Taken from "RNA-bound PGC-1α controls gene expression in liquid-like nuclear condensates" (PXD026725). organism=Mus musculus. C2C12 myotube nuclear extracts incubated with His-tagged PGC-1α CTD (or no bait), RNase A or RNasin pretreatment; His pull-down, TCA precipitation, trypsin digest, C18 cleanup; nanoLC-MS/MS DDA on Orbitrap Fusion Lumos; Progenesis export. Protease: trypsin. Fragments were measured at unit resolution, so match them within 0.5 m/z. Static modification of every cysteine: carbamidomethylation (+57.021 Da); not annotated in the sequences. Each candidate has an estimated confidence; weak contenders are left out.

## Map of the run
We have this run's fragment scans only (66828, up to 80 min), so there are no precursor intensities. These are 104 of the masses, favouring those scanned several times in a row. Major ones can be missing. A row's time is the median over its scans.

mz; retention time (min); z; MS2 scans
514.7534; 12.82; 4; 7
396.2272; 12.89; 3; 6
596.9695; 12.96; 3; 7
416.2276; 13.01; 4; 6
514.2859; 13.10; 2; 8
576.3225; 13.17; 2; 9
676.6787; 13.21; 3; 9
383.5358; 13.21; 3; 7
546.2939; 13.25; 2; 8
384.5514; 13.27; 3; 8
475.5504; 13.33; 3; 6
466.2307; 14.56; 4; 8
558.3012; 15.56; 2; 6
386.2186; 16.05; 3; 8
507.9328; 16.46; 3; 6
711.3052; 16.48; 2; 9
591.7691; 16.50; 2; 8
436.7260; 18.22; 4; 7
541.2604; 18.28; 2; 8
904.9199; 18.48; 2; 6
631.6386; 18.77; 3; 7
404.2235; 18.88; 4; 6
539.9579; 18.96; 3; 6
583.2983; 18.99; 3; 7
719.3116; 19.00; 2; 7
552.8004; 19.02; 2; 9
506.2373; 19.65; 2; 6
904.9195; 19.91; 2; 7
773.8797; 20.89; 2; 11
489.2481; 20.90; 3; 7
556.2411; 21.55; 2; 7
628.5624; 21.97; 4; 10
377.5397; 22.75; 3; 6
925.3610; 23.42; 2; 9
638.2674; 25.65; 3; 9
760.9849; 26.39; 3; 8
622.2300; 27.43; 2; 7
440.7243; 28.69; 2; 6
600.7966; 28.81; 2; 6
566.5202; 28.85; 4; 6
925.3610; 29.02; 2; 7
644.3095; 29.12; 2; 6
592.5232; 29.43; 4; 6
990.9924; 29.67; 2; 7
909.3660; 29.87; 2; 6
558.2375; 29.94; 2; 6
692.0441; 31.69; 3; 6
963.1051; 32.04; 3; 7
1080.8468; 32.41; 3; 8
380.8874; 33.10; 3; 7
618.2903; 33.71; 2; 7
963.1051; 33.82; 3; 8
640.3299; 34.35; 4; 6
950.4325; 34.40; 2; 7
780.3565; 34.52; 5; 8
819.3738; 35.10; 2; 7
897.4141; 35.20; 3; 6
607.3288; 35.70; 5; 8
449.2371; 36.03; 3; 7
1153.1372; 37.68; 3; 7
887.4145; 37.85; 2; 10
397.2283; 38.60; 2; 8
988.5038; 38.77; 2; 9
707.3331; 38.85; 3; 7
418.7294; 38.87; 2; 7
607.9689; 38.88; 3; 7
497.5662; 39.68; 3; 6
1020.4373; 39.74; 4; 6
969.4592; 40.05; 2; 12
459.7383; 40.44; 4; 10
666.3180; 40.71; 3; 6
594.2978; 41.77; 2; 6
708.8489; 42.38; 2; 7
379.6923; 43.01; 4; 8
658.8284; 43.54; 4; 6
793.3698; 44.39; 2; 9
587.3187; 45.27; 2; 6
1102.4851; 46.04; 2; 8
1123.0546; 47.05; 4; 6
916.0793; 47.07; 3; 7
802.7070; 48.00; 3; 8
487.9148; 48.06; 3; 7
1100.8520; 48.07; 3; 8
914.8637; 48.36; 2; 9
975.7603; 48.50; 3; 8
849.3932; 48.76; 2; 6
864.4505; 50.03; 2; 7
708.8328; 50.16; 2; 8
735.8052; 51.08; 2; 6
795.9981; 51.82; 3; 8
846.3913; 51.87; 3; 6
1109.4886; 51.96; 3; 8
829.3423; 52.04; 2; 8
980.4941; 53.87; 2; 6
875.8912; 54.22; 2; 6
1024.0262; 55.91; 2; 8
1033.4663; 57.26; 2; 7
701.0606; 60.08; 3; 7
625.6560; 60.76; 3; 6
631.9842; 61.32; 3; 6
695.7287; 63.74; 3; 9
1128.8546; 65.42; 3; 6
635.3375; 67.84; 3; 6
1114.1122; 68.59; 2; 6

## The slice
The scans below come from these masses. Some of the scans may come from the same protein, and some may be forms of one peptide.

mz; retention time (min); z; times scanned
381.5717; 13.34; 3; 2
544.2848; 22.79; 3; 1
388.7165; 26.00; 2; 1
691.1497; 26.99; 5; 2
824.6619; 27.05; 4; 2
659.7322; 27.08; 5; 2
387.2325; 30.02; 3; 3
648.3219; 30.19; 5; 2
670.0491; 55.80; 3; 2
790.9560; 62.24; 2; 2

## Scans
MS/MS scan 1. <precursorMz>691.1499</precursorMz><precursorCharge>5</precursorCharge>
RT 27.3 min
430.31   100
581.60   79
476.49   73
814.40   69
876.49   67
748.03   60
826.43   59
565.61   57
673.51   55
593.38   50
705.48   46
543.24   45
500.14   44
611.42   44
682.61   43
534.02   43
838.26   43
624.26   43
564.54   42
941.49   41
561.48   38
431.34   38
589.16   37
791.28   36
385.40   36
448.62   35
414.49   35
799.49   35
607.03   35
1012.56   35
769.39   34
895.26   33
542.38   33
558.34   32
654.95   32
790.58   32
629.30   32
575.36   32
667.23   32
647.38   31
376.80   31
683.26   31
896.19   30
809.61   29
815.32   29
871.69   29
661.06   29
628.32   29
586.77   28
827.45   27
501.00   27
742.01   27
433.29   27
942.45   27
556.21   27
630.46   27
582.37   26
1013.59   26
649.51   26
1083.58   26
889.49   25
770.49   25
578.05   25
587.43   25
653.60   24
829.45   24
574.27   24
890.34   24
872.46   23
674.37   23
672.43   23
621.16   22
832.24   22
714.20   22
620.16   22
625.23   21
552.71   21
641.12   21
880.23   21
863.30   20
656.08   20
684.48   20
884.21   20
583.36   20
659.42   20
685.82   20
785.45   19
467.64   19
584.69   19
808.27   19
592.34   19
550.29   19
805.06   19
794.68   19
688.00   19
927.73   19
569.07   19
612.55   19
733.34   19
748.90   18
Peak assignments:
mz,ion
430.31,y4+
558.34,y5+
672.43,y6+
769.39,y7+
826.43,y8+
941.49,y9+
1012.56,y10+
1083.58,y11+
564.54,b11++
621.16,b12++
649.51,b13++
714.20,b14++
871.69,b17++
814.40,b16++ or b23+++
431.34,y4+ M+1
827.45,y8+ M+1
942.45,y9+ M+1
Best hit: RGPARPRPAPAIGEAEDKENQQAAN[+0.9840]GPNQPSAR
Confidence in the match: 95%

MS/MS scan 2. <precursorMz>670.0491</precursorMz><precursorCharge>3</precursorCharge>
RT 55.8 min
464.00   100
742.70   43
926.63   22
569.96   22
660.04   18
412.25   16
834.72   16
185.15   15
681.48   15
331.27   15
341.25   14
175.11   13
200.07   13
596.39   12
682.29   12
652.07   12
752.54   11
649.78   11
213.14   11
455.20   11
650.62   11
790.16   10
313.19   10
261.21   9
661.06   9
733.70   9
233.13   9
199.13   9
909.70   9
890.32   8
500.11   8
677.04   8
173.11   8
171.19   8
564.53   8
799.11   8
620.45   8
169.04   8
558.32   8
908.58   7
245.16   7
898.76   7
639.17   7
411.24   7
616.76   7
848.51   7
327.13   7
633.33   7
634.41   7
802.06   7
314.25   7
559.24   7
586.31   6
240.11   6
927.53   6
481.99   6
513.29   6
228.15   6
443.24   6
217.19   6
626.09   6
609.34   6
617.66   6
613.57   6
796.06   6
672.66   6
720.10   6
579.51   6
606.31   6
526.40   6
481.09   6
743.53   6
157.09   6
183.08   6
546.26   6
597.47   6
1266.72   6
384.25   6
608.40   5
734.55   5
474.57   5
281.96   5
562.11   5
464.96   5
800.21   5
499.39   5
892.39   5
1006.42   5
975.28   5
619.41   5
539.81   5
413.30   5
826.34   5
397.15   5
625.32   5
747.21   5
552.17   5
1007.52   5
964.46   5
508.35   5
Peak assignments:
mz,ion
175.11,y1+
331.27,y2+
926.63,y8+
464.00,y8++
569.96,y10++
620.45,y11++
742.70,y13++
799.11,y14++
834.72,y15++
213.14,b2+
341.25,b3+
412.25,b4+
660.04,y12-H2O++
790.16,y14-H2O++
508.35,b5-NH3+
752.54,b7-NH3+
185.15,a2+
313.19,a3+ or y2-H2O+
413.30,b4+ M+1
927.53,y8+ M+1
Best hit: LVQAIFPTPDPAALKDRR
Confidence in the match: 99%

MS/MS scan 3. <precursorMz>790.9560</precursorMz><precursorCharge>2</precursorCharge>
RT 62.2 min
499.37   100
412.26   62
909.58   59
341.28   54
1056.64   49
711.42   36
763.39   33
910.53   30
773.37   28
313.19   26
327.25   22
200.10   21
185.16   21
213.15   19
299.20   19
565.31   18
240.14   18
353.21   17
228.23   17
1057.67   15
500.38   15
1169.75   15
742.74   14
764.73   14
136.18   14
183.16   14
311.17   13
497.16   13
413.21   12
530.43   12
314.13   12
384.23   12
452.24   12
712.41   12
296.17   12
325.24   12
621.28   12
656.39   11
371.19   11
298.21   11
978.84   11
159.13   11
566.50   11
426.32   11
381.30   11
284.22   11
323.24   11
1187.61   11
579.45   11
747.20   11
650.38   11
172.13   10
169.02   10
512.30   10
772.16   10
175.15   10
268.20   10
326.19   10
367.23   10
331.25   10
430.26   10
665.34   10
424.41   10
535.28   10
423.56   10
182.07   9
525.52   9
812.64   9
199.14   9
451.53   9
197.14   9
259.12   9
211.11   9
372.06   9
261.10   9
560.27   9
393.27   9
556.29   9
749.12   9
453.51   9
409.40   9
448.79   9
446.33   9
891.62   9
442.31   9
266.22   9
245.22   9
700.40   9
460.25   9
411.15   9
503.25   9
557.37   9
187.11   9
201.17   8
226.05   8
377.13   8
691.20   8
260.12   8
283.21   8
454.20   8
Relative to scan 2, this peptide measures about 427.23 Da lighter. Recurring here: scan 2's b2+, b3+ and b4+. Moved by the same mass: scan 2's y8+ to 499.37 (y5+ here).
Peak assignments:
mz,ion
331.25,y3+
499.37,y5+
711.42,y7+
812.64,y8+
909.58,y9+
1056.64,y10+
1169.75,y11+
213.15,b2+
341.28,b3+
412.26,b4+
525.52,b5+
323.24,b3-H2O+
185.16,a2+
313.19,a3+ or y3-H2O+
384.23,a4+ or y4-H2O+
413.21,b4+ M+1
500.38,y5+ M+1
712.41,y7+ M+1
910.53,y9+ M+1
1057.67,y10+ M+1
Best hit: LVQAIFPTPDPAALK
Confidence in the match: 99%

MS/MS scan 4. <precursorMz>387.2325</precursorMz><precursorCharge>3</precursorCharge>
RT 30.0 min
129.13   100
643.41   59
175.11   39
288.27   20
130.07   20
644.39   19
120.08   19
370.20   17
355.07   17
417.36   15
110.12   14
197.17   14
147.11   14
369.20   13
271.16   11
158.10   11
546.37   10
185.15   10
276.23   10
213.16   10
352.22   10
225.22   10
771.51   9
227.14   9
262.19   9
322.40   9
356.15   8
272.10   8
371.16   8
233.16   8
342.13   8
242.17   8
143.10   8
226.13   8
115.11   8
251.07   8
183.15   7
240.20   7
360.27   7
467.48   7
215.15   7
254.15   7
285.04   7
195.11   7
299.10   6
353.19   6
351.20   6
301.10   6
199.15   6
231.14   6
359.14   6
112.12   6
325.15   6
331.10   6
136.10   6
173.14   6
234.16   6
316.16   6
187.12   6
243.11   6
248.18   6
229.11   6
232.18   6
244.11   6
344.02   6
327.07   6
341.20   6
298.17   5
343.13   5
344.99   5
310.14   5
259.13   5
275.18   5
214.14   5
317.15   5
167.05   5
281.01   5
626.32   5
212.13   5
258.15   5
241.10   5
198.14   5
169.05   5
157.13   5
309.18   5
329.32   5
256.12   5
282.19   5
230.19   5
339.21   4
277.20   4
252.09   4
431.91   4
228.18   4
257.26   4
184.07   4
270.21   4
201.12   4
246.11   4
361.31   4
Peak assignments:
mz,ion
175.11,y1+
288.27,y2+
417.36,y3+
546.37,y4+
643.41,y5+
322.40,y5++
771.51,y6+
242.17,b2+
225.22,b2-NH3+
120.08,immonium F
644.39,y5+ M+1
Best hit: KIFKPEELR
Confidence in the match: 99%

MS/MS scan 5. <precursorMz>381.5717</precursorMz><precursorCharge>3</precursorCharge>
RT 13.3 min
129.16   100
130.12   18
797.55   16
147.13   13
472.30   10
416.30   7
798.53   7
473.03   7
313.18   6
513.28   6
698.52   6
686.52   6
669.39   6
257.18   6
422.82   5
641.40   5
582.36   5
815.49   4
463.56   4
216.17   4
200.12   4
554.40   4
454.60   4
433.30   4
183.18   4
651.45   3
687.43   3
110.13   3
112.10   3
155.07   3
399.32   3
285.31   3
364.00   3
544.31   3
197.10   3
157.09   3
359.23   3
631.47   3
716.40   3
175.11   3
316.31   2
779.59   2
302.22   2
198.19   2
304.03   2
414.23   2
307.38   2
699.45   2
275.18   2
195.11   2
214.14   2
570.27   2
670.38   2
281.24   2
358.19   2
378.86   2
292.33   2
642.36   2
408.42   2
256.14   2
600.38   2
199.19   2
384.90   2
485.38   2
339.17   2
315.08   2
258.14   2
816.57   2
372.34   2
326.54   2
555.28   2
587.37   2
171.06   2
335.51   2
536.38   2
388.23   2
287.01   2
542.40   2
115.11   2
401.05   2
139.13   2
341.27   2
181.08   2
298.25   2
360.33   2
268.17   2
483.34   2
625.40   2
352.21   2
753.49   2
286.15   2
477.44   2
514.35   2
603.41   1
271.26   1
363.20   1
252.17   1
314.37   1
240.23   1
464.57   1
Peak assignments:
mz,ion
147.13,y1+
275.18,y2+
359.23,y6++
472.30,y8++
200.12,b2+
313.18,b3+
554.40,b5+
641.40,b6+
129.16,y1-H2O+
257.18,y2-H2O+
414.23,y3-NH3+
555.28,b5+ M+1
642.36,b6+ M+1
Best hit: KALIQSARQK
Confidence in the match: 99%

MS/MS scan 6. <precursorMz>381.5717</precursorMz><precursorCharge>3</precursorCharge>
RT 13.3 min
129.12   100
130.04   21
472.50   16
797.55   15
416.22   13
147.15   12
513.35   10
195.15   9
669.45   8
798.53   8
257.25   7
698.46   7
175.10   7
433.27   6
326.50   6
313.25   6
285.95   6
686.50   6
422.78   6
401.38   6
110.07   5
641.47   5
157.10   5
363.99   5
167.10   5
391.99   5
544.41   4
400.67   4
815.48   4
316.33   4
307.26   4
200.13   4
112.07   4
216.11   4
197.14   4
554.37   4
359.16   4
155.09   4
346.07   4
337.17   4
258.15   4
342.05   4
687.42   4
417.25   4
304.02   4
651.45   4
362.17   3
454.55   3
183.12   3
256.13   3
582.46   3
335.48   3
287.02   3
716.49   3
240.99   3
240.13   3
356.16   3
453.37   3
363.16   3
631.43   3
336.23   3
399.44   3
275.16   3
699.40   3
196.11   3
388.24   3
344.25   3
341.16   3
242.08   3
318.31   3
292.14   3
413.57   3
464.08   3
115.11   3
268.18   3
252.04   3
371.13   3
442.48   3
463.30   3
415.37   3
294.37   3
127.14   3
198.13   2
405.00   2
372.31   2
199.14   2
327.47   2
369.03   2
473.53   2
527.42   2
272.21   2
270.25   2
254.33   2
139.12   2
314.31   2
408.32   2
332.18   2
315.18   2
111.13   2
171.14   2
Same precursor as scan 5 and at about the same time. Shared peaks include that scan's b2+, b3+, b5+, b6+, y1+, y2+ and y8++.
Peak assignments:
mz,ion
147.15,y1+
275.16,y2+
416.22,y7++
472.50,y8++
200.13,b2+
313.25,b3+
554.37,b5+
641.47,b6+
129.12,y1-H2O+
Best hit: KALIQSARQK
Confidence in the match: 95%

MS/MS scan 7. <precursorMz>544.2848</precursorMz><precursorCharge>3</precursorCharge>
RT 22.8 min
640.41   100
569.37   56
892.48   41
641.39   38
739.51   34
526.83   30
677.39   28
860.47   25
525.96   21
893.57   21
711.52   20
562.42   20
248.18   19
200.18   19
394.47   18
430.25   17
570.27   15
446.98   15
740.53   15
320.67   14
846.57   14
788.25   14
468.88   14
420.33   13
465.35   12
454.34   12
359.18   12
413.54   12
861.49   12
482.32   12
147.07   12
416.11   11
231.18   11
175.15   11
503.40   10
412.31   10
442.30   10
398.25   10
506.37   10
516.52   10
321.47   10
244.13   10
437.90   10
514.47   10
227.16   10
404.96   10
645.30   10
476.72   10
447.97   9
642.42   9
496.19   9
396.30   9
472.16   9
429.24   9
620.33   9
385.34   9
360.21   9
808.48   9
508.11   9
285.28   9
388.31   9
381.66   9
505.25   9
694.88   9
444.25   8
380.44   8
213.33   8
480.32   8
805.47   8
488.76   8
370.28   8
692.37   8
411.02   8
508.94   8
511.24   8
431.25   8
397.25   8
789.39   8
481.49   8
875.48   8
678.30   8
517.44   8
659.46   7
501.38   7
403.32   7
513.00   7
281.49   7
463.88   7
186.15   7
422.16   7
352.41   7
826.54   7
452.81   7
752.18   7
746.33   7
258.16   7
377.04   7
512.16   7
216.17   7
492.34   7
Peak assignments:
mz,ion
147.07,y1+
248.18,y2+
562.42,y5+
677.39,y6+
805.47,y7+
403.32,y7++
892.48,y8+
446.98,y8++
244.13,b2+
454.34,b4+
569.37,b5+
285.28,b5++
640.41,b6+
739.51,b7+
370.28,b7++
826.54,b8+
692.37,b13++
231.18,y2-NH3+
659.46,y6-H2O+
875.48,y8-NH3+
227.16,b2-NH3+
216.17,a2+
570.27,b5+ M+1
641.39,b6+ M+1
678.30,y6+ M+1
740.53,b7+ M+1
893.57,y8+ M+1
Best hit: SRPLN[+0.9840]AVSQDGKETK
Confidence in the match: 95%

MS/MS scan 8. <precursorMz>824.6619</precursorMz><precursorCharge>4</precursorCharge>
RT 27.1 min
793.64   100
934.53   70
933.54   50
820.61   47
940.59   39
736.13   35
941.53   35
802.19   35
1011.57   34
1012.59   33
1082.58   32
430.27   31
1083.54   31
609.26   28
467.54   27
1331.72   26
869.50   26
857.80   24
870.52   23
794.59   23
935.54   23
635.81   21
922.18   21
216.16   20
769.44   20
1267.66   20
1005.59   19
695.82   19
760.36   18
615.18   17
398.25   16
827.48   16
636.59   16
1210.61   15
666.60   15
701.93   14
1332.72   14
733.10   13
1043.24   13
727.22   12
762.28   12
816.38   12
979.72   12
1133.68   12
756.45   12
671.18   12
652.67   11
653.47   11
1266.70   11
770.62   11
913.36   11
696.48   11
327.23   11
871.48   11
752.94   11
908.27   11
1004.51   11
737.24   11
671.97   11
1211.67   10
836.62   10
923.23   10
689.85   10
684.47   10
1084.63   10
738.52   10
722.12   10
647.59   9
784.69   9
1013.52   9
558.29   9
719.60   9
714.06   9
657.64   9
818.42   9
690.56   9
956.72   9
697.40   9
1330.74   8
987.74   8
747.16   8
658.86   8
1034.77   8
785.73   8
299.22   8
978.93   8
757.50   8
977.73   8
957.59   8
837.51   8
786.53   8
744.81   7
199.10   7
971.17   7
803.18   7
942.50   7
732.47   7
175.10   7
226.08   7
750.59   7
Compared with scan 1, this peptide measures about 156.09 Da lighter. Shared peaks include scan 1's y4+, y5+, y7+, y9+ and y11+. Shifted by that mass, divided by the ion's charge: that scan's b17++ to 793.64 (b16++ here).
Peak assignments:
mz,ion
175.10,y1+
430.27,y4+
558.29,y5+
769.44,y7+
941.53,y9+
1083.54,y11+
1211.67,y12+
226.08,b3+
732.47,b7+
736.13,b15++
793.64,b16++
857.80,b17++
922.18,b18++
978.93,b19++
1043.24,b20++
820.61,prec-H2O++++
770.62,y7+ M+1
942.50,y9+ M+1
Best hit: GPARPRPAPAIGEAEDKENQQAAN[+0.9840]GPNQPSAR
Confidence in the match: 70%
Other possibilities: GPARPRPAPAIGEAEDKENQQAANGPN[+0.9840]QPSAR (10%); GPARPRPAPAIGEAEDKENQQAANGPNQPSAR selected as M+1 (5%)

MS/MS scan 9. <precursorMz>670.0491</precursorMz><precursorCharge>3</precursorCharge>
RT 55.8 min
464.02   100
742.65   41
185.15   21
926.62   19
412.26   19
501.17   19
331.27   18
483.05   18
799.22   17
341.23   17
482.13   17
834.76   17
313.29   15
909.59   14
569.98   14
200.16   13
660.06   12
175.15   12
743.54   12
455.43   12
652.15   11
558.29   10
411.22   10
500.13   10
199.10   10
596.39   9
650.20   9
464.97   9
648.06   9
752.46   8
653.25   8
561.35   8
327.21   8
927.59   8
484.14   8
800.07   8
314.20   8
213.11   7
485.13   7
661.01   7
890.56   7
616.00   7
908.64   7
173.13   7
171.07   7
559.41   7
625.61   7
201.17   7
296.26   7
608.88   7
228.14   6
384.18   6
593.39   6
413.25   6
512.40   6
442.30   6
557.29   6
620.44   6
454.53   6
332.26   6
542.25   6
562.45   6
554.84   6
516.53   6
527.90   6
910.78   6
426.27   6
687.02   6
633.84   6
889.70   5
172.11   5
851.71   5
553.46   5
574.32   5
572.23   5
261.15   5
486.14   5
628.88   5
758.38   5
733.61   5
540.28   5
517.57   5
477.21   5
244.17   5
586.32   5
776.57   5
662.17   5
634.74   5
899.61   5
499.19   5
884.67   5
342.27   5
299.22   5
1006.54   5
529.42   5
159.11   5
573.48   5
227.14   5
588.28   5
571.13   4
Same precursor as scan 2 and at about the same time. The peaks in common include scan 2's y2+, y8+, y8++, y10++, y11++, y13++, y14++ and y15++.
Peak assignments:
mz,ion
175.15,y1+
331.27,y2+
574.32,y4+
926.62,y8+
464.02,y8++
569.98,y10++
620.44,y11++
742.65,y13++
799.22,y14++
834.76,y15++
213.11,b2+
341.23,b3+
412.26,b4+
909.59,y8-NH3+
660.06,y12-H2O++
752.46,b7-NH3+
185.15,a2+
313.29,a3+ or y2-H2O+
413.25,b4+ M+1
910.78,y8-NH3+ M+1
927.59,y8+ M+1
Best hit: LVQAIFPTPDPAALKDRR
Confidence in the match: 99%

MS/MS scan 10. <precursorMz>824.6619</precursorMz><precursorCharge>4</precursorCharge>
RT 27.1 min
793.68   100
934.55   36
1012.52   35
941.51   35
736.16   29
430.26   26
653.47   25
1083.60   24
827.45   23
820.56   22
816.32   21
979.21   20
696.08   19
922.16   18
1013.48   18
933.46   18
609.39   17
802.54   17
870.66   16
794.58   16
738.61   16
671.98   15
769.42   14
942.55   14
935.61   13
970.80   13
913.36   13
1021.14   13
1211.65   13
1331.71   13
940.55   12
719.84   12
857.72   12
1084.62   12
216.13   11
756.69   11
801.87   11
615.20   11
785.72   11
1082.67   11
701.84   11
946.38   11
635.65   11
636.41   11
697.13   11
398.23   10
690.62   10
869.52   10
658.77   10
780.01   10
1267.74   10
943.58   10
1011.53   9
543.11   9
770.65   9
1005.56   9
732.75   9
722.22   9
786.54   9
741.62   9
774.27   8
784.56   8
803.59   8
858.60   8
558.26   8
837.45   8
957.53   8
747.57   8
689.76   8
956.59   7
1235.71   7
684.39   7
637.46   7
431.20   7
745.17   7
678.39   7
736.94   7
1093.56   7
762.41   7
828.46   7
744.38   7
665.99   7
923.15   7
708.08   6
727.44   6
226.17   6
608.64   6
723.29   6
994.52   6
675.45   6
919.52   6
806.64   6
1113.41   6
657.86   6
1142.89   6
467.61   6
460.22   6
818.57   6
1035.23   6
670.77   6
Relative to scan 1, this peptide measures about 156.09 Da lighter. Recurring here: that scan's y4+, y5+, y7+, y9+, y10+ and y11+. Moved by the same mass, divided by the ion's charge: that scan's b12++ to 543.11 (b11++ here), b17++ to 793.68 (b16++ here).
Peak assignments:
mz,ion
430.26,y4+
558.26,y5+
769.42,y7+
941.51,y9+
1012.52,y10+
1083.60,y11+
1211.65,y12+
226.17,b3+
543.11,b11++
736.16,b15++
793.68,b16++
857.72,b17++
922.16,b18++
979.21,b19++
1235.71,b24++
994.52,y10-H2O+
784.56,b16-H2O++
431.20,y4+ M+1
942.55,y9+ M+1
Best hit: GPARPRPAPAIGEAEDKENQQAAN[+0.9840]GPNQPSAR
Confidence in the match: 75%
Other possibilities: GPARPRPAPAIGEAEDKEN[+0.9840]QQAANGPNQPSAR (5%)
The peaks do not settle the modification site.

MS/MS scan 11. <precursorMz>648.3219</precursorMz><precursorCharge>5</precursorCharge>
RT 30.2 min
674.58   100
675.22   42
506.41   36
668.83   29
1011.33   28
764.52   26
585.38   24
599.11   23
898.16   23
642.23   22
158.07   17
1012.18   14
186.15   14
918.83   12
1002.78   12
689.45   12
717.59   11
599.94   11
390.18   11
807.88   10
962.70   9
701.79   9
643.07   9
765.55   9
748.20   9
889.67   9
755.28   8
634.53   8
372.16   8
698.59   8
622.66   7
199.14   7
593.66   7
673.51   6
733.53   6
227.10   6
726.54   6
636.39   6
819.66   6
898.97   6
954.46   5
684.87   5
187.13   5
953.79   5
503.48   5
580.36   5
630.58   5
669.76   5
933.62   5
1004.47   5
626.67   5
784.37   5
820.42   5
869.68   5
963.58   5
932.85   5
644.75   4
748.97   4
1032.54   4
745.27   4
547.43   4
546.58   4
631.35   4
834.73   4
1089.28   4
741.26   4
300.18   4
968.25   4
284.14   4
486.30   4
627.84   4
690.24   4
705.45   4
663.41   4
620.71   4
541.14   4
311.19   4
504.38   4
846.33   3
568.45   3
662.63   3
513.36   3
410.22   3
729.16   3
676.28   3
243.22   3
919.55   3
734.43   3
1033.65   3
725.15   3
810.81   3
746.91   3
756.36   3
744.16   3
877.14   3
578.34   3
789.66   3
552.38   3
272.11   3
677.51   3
Peak assignments:
mz,ion
272.11,y2+
755.28,y12++
898.16,y15++
962.70,y16++
642.23,y16+++
1011.33,y17++
674.58,y17+++
918.83,y24+++
186.15,b2+
372.16,b4+
675.22,y5-NH3+
158.07,a2+ or y1-NH3+
599.11,y9++ or y15+++
676.28,y5-NH3+ M+1
Best hit: NAGEIGEM[+15.9949]KDGVPEGTQLQAHRNPTYRPR
Confidence in the match: 99%

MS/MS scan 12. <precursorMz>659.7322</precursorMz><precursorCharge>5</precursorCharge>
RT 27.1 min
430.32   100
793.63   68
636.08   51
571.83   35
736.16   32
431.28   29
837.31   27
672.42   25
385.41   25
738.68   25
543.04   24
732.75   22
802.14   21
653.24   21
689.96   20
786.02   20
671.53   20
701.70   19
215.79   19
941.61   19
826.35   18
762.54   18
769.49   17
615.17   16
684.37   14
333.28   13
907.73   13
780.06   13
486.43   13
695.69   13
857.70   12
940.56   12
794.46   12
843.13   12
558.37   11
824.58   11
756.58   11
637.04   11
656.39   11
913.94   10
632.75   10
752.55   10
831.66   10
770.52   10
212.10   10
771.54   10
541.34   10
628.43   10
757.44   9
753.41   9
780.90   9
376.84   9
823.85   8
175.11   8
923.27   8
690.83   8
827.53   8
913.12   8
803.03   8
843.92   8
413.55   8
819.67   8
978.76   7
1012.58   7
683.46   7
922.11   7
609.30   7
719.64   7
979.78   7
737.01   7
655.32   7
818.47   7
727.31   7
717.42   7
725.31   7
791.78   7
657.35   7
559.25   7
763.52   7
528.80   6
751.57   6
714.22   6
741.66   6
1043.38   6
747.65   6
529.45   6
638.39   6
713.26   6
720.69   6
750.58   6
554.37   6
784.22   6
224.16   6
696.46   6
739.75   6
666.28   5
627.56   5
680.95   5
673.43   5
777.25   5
Compared with scan 1, the neutral mass is about 157.09 Da lighter. Recurring here: scan 1's y4+, y5+, y6+, y7+ and y8+. Moved by the same mass, divided by the ion's charge: that scan's b11++ to 486.43 (b10++ here), b12++ to 543.04 (b11++ here), b14++ to 636.08 (b13++ here), b17++ to 793.63 (b16++ here).
Peak assignments:
mz,ion
175.11,y1+
333.28,y3+
430.32,y4+
215.79,y4++
558.37,y5+
672.42,y6+
769.49,y7+
385.41,y7++
826.35,y8+
940.56,y9+
486.43,b10++
543.04,b11++
571.83,b12++
636.08,b13++
671.53,b14++
736.16,b15++
793.63,b16++
857.70,b17++
922.11,b18++
541.34,y5-NH3+
656.39,prec-H2O^5
431.28,y4+ M+1
673.43,y6+ M+1
770.52,y7+ M+1
827.53,y8+ M+1
Best hit: GPARPRPAPAIGEAEDKENQQAANGPNQPSAR
Confidence in the match: 99%

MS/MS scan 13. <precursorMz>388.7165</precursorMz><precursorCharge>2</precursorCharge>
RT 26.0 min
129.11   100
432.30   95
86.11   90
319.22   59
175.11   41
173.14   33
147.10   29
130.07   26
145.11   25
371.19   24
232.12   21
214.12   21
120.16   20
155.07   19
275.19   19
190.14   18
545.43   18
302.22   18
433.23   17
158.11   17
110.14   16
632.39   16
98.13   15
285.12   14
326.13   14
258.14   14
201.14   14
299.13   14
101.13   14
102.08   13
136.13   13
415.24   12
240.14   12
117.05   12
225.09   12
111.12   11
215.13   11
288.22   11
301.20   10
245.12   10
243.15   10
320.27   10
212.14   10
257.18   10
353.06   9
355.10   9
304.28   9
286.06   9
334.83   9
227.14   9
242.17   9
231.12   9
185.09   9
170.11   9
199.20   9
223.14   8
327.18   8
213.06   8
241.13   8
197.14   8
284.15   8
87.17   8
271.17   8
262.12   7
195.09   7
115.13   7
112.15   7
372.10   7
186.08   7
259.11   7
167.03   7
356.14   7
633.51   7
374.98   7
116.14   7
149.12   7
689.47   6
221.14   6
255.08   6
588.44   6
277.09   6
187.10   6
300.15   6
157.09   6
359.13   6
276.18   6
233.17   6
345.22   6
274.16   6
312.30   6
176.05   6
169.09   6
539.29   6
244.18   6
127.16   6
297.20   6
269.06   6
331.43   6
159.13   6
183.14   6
Peak assignments:
mz,ion
175.11,y1+
262.12,y2+
319.22,y3+
432.30,y4+
545.43,y5+
632.39,y6+
689.47,y7+
145.11,b2+
232.12,b3+
345.22,b4+
158.11,y1-NH3+
245.12,y2-NH3+
301.20,y3-H2O+
302.22,y3-NH3+
415.24,y4-NH3+
127.16,b2-H2O+
214.12,b3-H2O+
117.05,a2+
86.11,immonium L/I
433.23,y4+ M+1
633.51,y6+ M+1
Best hit: SGSIIGSR
Confidence in the match: 90%

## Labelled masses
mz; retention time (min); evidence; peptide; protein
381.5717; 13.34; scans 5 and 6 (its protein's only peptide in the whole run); KALIQSARQK; Znf667 (rests on one peptide)
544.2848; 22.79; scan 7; SRPLN[+0.9840]AVSQDGKETK; Ybx3
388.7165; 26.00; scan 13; SGSIIGSR; -
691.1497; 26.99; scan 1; RGPARPRPAPAIGEAEDKENQQAAN[+0.9840]GPNQPSAR; Ybx3
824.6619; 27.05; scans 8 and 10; GPARPRPAPAIGEAEDKENQQAAN[+0.9840]GPNQPSAR (uncertain); Ybx3, if the peptide is right
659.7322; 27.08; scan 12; GPARPRPAPAIGEAEDKENQQAANGPNQPSAR; Ybx3
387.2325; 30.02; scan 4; KIFKPEELR; Crebbp (or a close relative)
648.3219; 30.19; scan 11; NAGEIGEM[+15.9949]KDGVPEGTQLQAHRNPTYRPR; a variant or close relative of Ybx3
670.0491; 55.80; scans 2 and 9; LVQAIFPTPDPAALKDRR; Crebbp (or a close relative)
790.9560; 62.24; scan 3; LVQAIFPTPDPAALK; Crebbp (or a close relative)

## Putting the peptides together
- Scans 1, 7, 8, 11 and 12: 4 peptides of Y-box-binding protein 3 (Ybx3, Q9JKB3) or of its close relatives. Scan 10 may belong here too.
- Scans 2, 3, 4 and 9: 3 peptides of Histone lysine acetyltransferase CREBBP (Crebbp, P45481). These scans cover residues 607-624 and 1084-1092 of its 2441 residues. Each could also come from a close relative.